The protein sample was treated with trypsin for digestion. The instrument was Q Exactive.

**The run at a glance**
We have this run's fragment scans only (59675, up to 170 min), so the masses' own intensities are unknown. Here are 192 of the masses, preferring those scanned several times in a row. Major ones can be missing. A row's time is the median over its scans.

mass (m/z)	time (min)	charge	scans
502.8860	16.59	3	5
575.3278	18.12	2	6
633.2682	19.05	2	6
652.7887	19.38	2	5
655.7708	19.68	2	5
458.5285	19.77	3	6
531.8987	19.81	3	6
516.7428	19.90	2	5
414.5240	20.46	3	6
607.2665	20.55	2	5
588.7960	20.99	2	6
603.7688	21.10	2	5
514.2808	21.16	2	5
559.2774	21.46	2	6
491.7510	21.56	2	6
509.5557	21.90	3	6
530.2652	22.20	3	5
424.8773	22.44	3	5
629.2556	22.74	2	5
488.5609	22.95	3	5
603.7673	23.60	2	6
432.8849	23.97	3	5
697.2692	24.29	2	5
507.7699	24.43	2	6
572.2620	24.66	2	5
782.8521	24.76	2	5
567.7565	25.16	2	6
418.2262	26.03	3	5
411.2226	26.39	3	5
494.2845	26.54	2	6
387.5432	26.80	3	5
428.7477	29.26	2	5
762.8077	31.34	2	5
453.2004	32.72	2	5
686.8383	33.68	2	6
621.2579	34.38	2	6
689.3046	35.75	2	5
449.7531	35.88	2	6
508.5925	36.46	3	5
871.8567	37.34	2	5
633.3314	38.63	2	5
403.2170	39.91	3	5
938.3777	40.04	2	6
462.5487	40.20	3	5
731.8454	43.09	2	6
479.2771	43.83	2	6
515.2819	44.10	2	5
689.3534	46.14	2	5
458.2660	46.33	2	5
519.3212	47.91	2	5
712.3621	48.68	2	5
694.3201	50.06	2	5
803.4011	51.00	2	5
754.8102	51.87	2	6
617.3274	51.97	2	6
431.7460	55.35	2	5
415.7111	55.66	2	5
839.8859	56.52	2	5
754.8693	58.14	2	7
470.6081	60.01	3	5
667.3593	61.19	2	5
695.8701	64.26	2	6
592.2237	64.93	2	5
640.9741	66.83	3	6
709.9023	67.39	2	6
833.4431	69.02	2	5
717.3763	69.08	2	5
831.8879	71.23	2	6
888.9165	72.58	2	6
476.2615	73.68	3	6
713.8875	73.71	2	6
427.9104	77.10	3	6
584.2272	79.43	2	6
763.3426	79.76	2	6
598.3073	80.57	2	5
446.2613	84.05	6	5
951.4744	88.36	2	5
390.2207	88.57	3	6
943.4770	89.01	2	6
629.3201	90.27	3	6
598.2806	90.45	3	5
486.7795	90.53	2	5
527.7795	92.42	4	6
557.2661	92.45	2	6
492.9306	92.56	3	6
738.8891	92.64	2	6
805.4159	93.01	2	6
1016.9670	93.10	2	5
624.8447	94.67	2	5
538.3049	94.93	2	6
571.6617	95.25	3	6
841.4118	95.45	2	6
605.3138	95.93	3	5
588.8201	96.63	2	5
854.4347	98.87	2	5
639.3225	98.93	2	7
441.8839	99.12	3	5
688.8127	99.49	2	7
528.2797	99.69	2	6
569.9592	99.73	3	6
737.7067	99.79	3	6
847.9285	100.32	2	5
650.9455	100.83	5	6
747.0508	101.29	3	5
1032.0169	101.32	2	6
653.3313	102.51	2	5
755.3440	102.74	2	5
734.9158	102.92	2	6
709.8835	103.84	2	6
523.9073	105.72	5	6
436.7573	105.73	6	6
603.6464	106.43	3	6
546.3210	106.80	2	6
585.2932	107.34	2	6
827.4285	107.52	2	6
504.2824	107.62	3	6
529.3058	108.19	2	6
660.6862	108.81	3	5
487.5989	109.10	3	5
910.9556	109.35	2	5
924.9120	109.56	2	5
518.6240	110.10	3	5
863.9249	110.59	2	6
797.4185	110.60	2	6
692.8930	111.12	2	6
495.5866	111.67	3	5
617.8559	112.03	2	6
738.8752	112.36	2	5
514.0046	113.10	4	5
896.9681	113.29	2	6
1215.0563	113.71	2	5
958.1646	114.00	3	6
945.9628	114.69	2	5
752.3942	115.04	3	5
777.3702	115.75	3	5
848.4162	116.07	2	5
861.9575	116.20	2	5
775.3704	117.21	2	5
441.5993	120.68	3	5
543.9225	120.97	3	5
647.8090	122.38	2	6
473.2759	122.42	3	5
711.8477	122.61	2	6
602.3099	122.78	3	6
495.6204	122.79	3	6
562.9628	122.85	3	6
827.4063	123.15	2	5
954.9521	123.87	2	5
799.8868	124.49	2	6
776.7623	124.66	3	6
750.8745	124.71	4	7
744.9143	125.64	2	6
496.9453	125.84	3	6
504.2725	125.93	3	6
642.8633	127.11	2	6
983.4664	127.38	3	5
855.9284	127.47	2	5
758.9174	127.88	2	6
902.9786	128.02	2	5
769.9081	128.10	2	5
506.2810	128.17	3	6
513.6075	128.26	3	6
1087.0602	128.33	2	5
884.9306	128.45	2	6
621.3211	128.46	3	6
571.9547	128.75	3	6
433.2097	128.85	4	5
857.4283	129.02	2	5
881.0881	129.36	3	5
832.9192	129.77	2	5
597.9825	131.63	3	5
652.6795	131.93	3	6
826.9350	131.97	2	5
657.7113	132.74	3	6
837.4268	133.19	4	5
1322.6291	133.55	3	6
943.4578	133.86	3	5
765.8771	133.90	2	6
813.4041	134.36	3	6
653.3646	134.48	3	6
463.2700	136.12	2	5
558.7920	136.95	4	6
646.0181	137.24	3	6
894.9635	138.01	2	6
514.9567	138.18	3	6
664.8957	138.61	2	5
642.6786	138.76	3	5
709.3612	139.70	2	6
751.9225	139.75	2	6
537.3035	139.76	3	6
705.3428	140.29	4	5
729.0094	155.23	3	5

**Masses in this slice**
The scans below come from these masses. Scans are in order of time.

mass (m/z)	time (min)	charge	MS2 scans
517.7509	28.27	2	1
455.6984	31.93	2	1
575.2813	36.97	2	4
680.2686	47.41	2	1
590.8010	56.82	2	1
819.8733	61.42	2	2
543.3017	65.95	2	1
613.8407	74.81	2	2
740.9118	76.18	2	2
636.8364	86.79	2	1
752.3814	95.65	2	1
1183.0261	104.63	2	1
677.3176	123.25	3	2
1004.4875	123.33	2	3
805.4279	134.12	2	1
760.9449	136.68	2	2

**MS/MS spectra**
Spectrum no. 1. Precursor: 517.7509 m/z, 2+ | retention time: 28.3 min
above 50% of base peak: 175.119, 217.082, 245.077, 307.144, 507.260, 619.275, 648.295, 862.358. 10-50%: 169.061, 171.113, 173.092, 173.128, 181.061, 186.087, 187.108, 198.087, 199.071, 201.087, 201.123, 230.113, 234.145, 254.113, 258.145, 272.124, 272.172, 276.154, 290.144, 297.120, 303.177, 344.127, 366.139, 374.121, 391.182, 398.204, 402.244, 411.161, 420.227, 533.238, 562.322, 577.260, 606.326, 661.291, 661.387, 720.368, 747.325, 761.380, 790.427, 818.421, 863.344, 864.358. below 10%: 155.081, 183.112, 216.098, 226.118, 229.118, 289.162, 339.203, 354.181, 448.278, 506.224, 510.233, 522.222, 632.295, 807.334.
Interpretation: EAALAATDDR isolated at M+2
Confidence in the match: fairly confident
Next best: none in contention
Peaks accounted for: y_6 648.295 | y_1 175.119 | y_2 290.144 | y_5 577.260 | b_2 201.087 | b_3 272.124 | y_7 761.380 | a_2 173.092 | b_3-H2O 254.113 | y_4 506.224

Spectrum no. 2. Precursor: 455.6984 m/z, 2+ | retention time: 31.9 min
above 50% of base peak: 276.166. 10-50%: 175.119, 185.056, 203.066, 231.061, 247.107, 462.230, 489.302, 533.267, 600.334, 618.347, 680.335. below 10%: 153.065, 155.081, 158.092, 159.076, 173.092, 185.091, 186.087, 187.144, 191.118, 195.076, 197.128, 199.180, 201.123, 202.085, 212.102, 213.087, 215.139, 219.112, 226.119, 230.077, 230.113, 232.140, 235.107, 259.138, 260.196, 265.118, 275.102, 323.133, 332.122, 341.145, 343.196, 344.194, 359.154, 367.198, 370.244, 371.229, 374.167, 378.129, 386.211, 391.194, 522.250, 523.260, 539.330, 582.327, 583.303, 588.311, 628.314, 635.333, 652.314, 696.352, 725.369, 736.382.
Interpretation: DDFAADTR
Confidence in the match: fairly confident
Next best: none in contention
Peaks accounted for: y_2 276.166 | y_5 533.267 | y_4 462.230 | b_2 231.061 | y_6 680.335 | y_1 175.119 | a_2 203.066 | int. FA-CO 191.118 | y_3 391.194 | b_3 378.129 | int. FA 219.112 | y_2-NH3 259.138 | y_1-NH3 158.092 | int. AADT 359.154 | y_3-NH3 374.167

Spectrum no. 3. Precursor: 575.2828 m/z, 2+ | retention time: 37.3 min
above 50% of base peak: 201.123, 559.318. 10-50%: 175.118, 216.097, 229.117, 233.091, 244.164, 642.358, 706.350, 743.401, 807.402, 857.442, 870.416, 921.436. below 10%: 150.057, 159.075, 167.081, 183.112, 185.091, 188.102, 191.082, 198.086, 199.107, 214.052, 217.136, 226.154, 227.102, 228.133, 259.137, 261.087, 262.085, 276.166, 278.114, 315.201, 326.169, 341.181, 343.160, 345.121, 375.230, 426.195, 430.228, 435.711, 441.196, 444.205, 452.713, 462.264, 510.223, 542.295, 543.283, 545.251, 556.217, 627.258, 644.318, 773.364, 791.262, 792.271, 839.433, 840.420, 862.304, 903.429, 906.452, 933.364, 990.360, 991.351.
Interpretation: DINTM[Oxidation]PSVTR
Confidence in the match: confident
Next best: none in contention
Peaks accounted for: y_5 559.318 | a_2 201.123 | y_8-CH4SO 857.442 | int. NT 216.097 | b_2 229.117 | y_7-CH4SO 743.401 | y_8 921.436 | y_7 807.402 | y_6 706.350 | y_1 175.118 | b_4-H2O 426.195 | b_4 444.205 | b_3 343.160 | y_2 276.166 | int. NT-H2O 198.086 | y_3 375.230 | y_8-NH3++ 452.713 | int. IN 228.133 | int. PS-H2O 167.081 | y_5-NH3 542.295 | int. PS 185.091 | parent-CH4SO++ 543.283 | y_2-NH3 259.137 | y_8-H2O 903.429 | int. NT-CO 188.102 | y_4 462.264

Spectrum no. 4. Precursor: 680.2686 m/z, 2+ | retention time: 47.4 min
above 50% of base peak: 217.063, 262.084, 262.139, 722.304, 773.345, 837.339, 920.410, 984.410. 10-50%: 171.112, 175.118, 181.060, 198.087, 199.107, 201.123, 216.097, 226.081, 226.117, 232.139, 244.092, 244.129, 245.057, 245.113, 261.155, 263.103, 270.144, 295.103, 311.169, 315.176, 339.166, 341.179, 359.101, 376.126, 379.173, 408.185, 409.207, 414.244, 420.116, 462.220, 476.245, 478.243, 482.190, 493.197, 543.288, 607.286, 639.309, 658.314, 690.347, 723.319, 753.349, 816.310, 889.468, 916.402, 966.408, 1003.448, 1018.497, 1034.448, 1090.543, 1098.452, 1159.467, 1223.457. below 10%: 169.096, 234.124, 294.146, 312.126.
Interpretation: M[Oxidation]NNFDDEVM[Oxidation]GR
Confidence in the match: confident
Next best: none in contention
Peaks accounted for: b_2 262.084 | y_7-CH4SO 773.345 | y_7 837.339 | y_8-CH4SO 920.410 | y_6 722.304 | y_8 984.410 | y_2 232.139 | y_3 379.173 | b_3 376.126 | y_9 1098.452 | y_9-CH4SO 1034.448 | y_4-CH4SO 414.244 | b_3-NH3 359.101 | y_4 478.243 | b_2-CH4SO 198.087 | y_6-CH4SO 658.314 | y_5 607.286 | y_3-CH4SO 315.176 | y_1 175.118 | b_2-NH3 245.057 | y_8-H2O 966.408 | y_5-CH4SO 543.288

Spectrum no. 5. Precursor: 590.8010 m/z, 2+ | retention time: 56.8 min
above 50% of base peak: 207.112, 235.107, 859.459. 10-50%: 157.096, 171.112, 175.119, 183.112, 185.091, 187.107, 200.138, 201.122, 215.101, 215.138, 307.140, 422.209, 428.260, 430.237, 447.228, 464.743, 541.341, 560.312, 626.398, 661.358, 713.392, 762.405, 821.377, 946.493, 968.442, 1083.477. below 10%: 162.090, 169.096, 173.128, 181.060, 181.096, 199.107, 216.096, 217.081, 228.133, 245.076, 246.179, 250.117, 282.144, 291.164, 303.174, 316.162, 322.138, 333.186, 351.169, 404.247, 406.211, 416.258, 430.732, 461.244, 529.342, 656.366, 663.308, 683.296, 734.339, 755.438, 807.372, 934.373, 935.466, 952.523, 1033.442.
Interpretation: SFSPTTINTGR
Confidence in the match: confident
Next best: none in contention
Peaks accounted for: a_2 207.112 | y_8 859.459 | b_2 235.107 | y_9 946.493 | y_6 661.358 | y_7 762.405 | y_5 560.312 | y_4 447.228 | y_1 175.119 | y_8++ 430.237 | int. TI 215.138 | int. PT-CO 171.112 | int. IN-CO 200.138 | int. SP 185.091 | int. SP-CO 157.096 | y_9-H2O++ 464.743 | int. IN 228.133 | int. PT 199.107 | b_3 322.138 | y_3 333.186 | int. NT 216.096 | int. PT-H2O 181.096 | y_3-NH3 316.162

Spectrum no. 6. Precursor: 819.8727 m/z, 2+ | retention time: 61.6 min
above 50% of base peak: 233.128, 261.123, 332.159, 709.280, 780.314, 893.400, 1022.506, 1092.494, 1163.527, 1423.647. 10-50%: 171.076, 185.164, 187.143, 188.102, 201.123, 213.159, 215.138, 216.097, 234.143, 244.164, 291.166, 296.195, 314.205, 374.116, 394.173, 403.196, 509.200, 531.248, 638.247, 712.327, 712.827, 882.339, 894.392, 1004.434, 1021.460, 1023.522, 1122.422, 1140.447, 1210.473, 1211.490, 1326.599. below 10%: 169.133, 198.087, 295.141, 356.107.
Interpretation: NTPYAAQLAAEDC[Carbamidomethyl]SK
Confidence in the match: confident
Next best: none in contention
Peaks accounted for: int. PY-CO 233.128 | int. PYA 332.159 | y_7 780.314 | y_13 1423.647 | int. PY 261.123 | y_6 709.280 | y_11 1163.527 | y_10 1092.494 | y_8 893.400 | y_9 1021.460 | y_5 638.247 | y_4 509.200 | y_3 394.173 | a_2 188.102 | y_9-NH3 1004.434 | y_2 234.143 | y_13++ isotope 712.827 | y_13++ 712.327 | int. PYAA 403.196 | y_12 1326.599 | b_2 216.097 | b_3-H2O 295.141 | b_2-H2O 198.087

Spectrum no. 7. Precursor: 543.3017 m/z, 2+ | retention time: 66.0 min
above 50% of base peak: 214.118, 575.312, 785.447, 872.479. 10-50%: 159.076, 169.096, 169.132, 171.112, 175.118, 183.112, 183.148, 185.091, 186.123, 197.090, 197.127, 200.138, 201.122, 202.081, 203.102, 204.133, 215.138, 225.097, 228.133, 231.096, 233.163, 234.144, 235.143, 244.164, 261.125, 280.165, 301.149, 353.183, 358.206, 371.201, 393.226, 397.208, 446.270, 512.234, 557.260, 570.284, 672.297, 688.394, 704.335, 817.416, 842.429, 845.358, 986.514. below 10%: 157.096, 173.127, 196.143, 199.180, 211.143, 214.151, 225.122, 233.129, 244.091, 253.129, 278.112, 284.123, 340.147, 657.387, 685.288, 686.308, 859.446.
Interpretation: VNSPLEGTLR
Confidence in the match: confident
Next best: none in contention
Peaks accounted for: y_7 785.447 | y_8 872.479 | b_2 214.118 | y_5 575.312 | y_4 446.270 | y_6 688.394 | y_1 175.118 | b_3 301.149 | b_2-NH3 197.090 | y_9 986.514 | y_7++ 393.226 | a_2 186.123 | int. PLEG 397.208 | b_3-NH3 284.123

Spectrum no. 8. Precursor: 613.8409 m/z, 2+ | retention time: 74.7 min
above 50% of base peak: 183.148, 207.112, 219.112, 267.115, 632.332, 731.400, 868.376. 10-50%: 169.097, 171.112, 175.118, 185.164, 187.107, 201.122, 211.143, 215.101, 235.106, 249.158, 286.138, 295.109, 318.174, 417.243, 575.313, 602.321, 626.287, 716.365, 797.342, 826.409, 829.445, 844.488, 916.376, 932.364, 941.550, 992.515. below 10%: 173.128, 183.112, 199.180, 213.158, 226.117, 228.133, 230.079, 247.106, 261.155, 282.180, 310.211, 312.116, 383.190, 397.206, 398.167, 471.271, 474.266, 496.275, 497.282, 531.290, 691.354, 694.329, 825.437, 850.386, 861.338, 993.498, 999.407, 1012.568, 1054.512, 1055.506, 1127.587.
Interpretation: VDAPIVGTGLER
Confidence in the match: confident
Next best: none in contention
Peaks accounted for: y_7 731.400 | y_6 632.332 | b_2 215.101 | y_1 175.118 | y_8 844.488 | y_5 575.313 | a_2 187.107 | b_3 286.138 | y_3 417.243 | y_9++ 471.271 | y_11 1127.587 | int. PIV 310.211 | y_10 1012.568 | y_4 474.266 | b_4 383.190 | int. API 282.180 | b_5 496.275 | int. DAPI 397.206

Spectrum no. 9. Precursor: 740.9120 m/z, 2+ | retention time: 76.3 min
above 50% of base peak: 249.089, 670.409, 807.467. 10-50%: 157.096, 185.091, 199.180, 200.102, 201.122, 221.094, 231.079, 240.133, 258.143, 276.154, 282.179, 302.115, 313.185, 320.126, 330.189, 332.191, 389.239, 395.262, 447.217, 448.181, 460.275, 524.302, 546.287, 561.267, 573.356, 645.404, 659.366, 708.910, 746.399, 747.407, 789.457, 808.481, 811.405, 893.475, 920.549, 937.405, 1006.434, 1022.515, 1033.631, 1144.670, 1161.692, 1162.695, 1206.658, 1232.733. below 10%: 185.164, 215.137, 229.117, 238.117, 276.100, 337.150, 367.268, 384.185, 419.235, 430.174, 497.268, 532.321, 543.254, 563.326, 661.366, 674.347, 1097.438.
Interpretation: M[Oxidation]TAQLIHPIAIEK
Confidence in the match: confident
Next best: none in contention
Peaks accounted for: b_2 249.089 | y_6 670.409 | y_7 807.467 | y_8 920.549 | y_2-H2O 258.143 | y_9 1033.631 | y_2 276.154 | y_7-H2O 789.457 | y_4 460.275 | b_4 448.181 | b_3 320.126 | int. PIA 282.179 | b_7-CH4SO 747.407 | y_11 1232.733 | b_5 561.267 | b_7 811.405 | a_2 221.094 | y_3 389.239 | y_10 isotope 1162.695 | int. AQ 200.102 | y_10 1161.692 | b_2-H2O 231.079 | y_5 573.356 | int. PIAI 395.262 | b_2-CH4SO 185.091 | y_10-NH3 1144.670 | parent-CH4SO++ 708.910 | b_3-H2O 302.115 | int. PIAIE 524.302 | int. AQL 313.185 | b_4-CH4SO 384.185 | b_5-H2O 543.254 | b_4-H2O 430.174 | b_5-CH4SO 497.268 | b_6 674.347 | int. HPIA 419.235

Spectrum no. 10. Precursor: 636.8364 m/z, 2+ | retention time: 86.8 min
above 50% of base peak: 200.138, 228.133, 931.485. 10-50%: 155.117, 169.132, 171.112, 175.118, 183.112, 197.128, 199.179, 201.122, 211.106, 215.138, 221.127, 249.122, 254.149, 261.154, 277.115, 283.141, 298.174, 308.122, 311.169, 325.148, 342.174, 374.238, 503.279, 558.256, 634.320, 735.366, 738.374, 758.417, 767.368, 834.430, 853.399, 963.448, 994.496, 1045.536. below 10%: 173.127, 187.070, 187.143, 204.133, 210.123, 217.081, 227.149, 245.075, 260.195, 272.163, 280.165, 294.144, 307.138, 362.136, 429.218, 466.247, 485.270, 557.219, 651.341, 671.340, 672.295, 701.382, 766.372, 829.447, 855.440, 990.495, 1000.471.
Interpretation: NLNPVTMELGGK
Confidence in the match: confident
Next best: none in contention
Peaks accounted for: y_9 931.485 | a_2 200.138 | b_2 228.133 | y_7 735.366 | y_10 1045.536 | b_2-NH3 211.106 | y_4 374.238 | int. VT-H2O 183.112 | b_3 342.174 | y_3 261.154 | y_5 503.279 | y_6 634.320 | int. PV-CO 169.132 | b_3-NH3 325.148 | int. VT 201.122 | int. PV 197.128 | y_8 834.430 | int. PVTME 558.256 | int. PVT 298.174 | b_9-H2O 994.496 | int. NPV 311.169 | y_9++ 466.247 | int. PVTMEL 671.340 | int. TME 362.136 | int. VT-CO 173.127 | b_2-H2O 210.123 | int. PVT-H2O 280.165 | y_2 204.133 | y_5-H2O 485.270
Looks chimeric with: GLTFDSGGYNIK, charge 2, m/z 636.32; its peaks: b_2 171.112 | y_2 260.195 | y_6 651.341 | y_7 738.374 | y_8 853.399 | y_9 1000.471

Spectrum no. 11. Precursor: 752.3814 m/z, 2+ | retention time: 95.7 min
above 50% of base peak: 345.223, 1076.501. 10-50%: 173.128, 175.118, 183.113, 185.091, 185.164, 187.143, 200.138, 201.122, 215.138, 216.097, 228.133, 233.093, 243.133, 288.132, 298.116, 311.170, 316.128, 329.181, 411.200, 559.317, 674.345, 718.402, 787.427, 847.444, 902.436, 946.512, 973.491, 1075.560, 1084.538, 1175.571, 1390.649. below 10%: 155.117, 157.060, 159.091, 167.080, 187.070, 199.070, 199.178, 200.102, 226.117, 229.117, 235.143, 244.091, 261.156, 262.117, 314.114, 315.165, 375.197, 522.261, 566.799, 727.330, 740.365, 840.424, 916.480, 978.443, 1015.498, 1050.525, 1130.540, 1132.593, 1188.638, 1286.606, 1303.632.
Interpretation: ISQVCGELDVDGLR
Confidence in the match: confident
Next best: none in contention
Peaks accounted for: y_10 1076.501 | y_3 345.223 | y_11 1175.571 | y_9 973.491 | int. SQ 216.097 | y_7 787.427 | b_3-H2O 311.170 | y_1 175.118 | y_6 674.345 | y_5 559.317 | int. EL 243.133 | b_3 329.181 | b_2-H2O 183.113 | int. QV-CO 200.138 | b_2 201.122 | int. EL-CO 215.138 | int. QV 228.133 | a_2 173.128 | y_13 1390.649 | int. GE 187.070 | int. LD 229.117 | y_12-NH3 1286.606 | y_12 1303.632 | int. SQV 315.165

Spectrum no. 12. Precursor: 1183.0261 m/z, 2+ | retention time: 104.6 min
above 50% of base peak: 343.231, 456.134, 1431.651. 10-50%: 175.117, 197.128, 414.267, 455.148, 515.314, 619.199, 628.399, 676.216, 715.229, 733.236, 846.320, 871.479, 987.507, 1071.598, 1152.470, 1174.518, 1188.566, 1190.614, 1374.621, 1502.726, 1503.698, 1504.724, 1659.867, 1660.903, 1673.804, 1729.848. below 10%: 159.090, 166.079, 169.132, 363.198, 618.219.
Interpretation: QGDGDYGGIAGWSDDGADITAPVK
Confidence in the match: fairly confident
Next best: none in contention
Peaks accounted for: y_3 343.231 | y_14 1431.651 | b_5-NH3 456.134 | y_12 1188.566 | b_8-NH3 733.236 | parent-NH3++ 1174.518 | y_4 414.267 | y_9 871.479 | y_5 515.314 | b_5-H2O 455.148 | y_18 1729.848 | b_9-NH3 846.320 | y_13 1374.621 | b_6-NH3 619.199 | int. PV 197.128 | b_7-NH3 676.216 | y_6 628.399 | b_6-H2O 618.219 | int. PV-CO 169.132 | immonium W 159.090

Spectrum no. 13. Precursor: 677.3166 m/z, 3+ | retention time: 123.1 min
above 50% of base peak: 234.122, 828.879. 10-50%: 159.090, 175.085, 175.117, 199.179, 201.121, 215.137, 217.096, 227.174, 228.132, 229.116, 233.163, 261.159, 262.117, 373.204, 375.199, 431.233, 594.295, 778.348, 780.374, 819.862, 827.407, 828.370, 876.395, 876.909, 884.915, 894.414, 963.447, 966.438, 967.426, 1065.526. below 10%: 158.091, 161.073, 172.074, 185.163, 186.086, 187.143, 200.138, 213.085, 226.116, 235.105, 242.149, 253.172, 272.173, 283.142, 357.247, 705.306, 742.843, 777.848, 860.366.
Interpretation: NFLTANAPDVANWYAANR plus a sodium ion in place of a proton (+21.982 Da), site not determined
Confidence in the match: fairly confident
Next best: none in contention
Peaks accounted for: a_2 234.122 | y_15++ isotope 828.879 | y_16++ 884.915 | y_15++ 828.370 | immonium W 159.090 | y_4 431.233 | y_5 594.295 | int. FL-CO 233.163 | b_2 262.117 | y_6 780.374 | b_3 375.199 | y_1 175.117 | y_16-NH3++ 876.395 | y_15-NH3++ 819.862 | int. FL 261.159 | y_7 894.414 | int. LT 215.137 | int. LT-CO 187.143 | y_14++ 777.848 | int. AN 186.086 | int. YA 235.105 | y_1-NH3 158.091

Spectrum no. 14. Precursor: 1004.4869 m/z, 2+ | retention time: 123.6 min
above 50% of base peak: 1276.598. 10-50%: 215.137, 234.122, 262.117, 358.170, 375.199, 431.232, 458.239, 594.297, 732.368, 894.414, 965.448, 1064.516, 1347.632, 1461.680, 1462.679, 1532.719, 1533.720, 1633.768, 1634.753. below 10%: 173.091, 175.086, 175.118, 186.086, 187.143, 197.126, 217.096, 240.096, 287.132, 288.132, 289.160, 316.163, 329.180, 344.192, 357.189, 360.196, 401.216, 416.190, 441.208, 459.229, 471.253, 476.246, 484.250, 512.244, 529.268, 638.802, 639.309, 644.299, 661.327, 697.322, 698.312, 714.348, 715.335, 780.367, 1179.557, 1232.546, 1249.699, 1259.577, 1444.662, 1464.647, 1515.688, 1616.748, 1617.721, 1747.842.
Compared with scan 13, the neutral mass is about 21.97 Da lighter. Shared peaks include that scan's b_2, b_3, y_1, y_4, y_5, y_6 and y_7.
Interpretation: NFLTANAPDVANWYAANR
Confidence in the match: confident
Next best: none in contention
Peaks accounted for: y_11 1276.598 | b_2 262.117 | a_2 234.122 | b_3 375.199 | y_13 isotope 1462.679 | y_13 1461.680 | y_12 1347.632 | y_14 isotope 1533.720 | y_9 1064.516 | y_14 1532.719 | y_15 1633.768 | y_8 965.448 | y_4 431.232 | b_4-H2O 458.239 | y_5 594.297 | b_7 732.368 | b_3-NH3 358.170 | y_7 894.414 | int. LT 215.137 | y_1 175.118 | b_7-NH3 715.335 | y_3 360.196 | b_4 476.246 | y_6 780.367 | y_11-NH3 1259.577 | y_15-NH3 1616.748 | b_5-H2O 529.268 | b_6-NH3 644.299 | y_10 1179.557 | int. LT-CO 187.143 | int. TAN 287.132 | y_2 289.160 | int. AN 186.086 | y_13-NH3 1444.662 | b_3-H2O 357.189 | b_7-H2O 714.348 | int. LT-H2O 197.126 | y_11++ isotope 639.309 | y_14-NH3 1515.688 | int. TA 173.091 | y_11++ 638.802 | b_6 661.327

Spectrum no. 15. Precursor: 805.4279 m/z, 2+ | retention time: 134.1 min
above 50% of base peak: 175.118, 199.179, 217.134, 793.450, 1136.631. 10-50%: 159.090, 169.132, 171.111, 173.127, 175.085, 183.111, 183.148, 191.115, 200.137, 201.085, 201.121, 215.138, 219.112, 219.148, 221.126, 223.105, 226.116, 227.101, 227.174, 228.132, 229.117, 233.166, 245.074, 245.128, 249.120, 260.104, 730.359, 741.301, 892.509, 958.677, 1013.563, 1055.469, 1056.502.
Interpretation: unidentified

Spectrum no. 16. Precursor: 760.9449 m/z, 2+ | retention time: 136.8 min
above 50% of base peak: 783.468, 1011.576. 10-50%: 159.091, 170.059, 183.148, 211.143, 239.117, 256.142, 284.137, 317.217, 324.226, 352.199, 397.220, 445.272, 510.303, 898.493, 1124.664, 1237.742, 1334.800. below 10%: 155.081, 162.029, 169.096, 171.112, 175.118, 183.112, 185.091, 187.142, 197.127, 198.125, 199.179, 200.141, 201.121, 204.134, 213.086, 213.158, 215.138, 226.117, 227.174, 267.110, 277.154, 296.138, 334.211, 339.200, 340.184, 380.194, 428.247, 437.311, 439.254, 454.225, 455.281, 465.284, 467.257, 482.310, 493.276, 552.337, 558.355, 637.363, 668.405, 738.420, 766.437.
Interpretation: WPLLIDPQIQGIK
Confidence in the match: confident
Next best: none in contention
Peaks accounted for: y_7 783.468 | y_9 1011.576 | int. PL 211.143 | immonium W 159.091 | b_3 397.220 | y_10 1124.664 | y_8 898.493 | int. PLL 324.226 | int. PL-CO 183.148 | b_2 284.137 | y_12 1334.800 | y_11 1237.742 | a_2 256.142 | y_4 445.272 | y_3 317.217 | b_4 510.303 | int. PQIQ 467.257 | int. PQ 226.117 | int. LL 227.174 | int. PQI 339.200 | int. LL-CO 199.179 | a_4 482.310 | y_5 558.355 | int. PLLID 552.337 | y_4-NH3 428.247 | int. PQIQGI 637.363 | b_6 738.420 | y_7-NH3 766.437 | int. LIDP 439.254 | int. IDPQ 454.225 | int. PLLI 437.311 | int. LLID 455.281 | int. DP 213.086 | int. DP-CO 185.091 | int. GI 171.112

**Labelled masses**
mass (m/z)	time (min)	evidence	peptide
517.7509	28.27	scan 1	EAALAATDDR isolated at M+2
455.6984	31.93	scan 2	DDFAADTR
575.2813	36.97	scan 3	DINTM[Oxidation]PSVTR
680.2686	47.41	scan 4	M[Oxidation]NNFDDEVM[Oxidation]GR
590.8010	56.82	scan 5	SFSPTTINTGR
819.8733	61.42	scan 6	NTPYAAQLAAEDC[Carbamidomethyl]SK
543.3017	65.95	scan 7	VNSPLEGTLR
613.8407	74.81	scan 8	VDAPIVGTGLER
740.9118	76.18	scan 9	M[Oxidation]TAQLIHPIAIEK
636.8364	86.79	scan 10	NLNPVTMELGGK
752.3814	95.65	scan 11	ISQVCGELDVDGLR
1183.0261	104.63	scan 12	QGDGDYGGIAGWSDDGADITAPVK
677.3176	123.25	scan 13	NFLTANAPDVANWYAANR and a sodium ion in place of a proton (+21.982 Da), position not fixed by the fragments
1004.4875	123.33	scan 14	NFLTANAPDVANWYAANR
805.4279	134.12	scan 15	unknown
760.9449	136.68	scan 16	WPLLIDPQIQGIK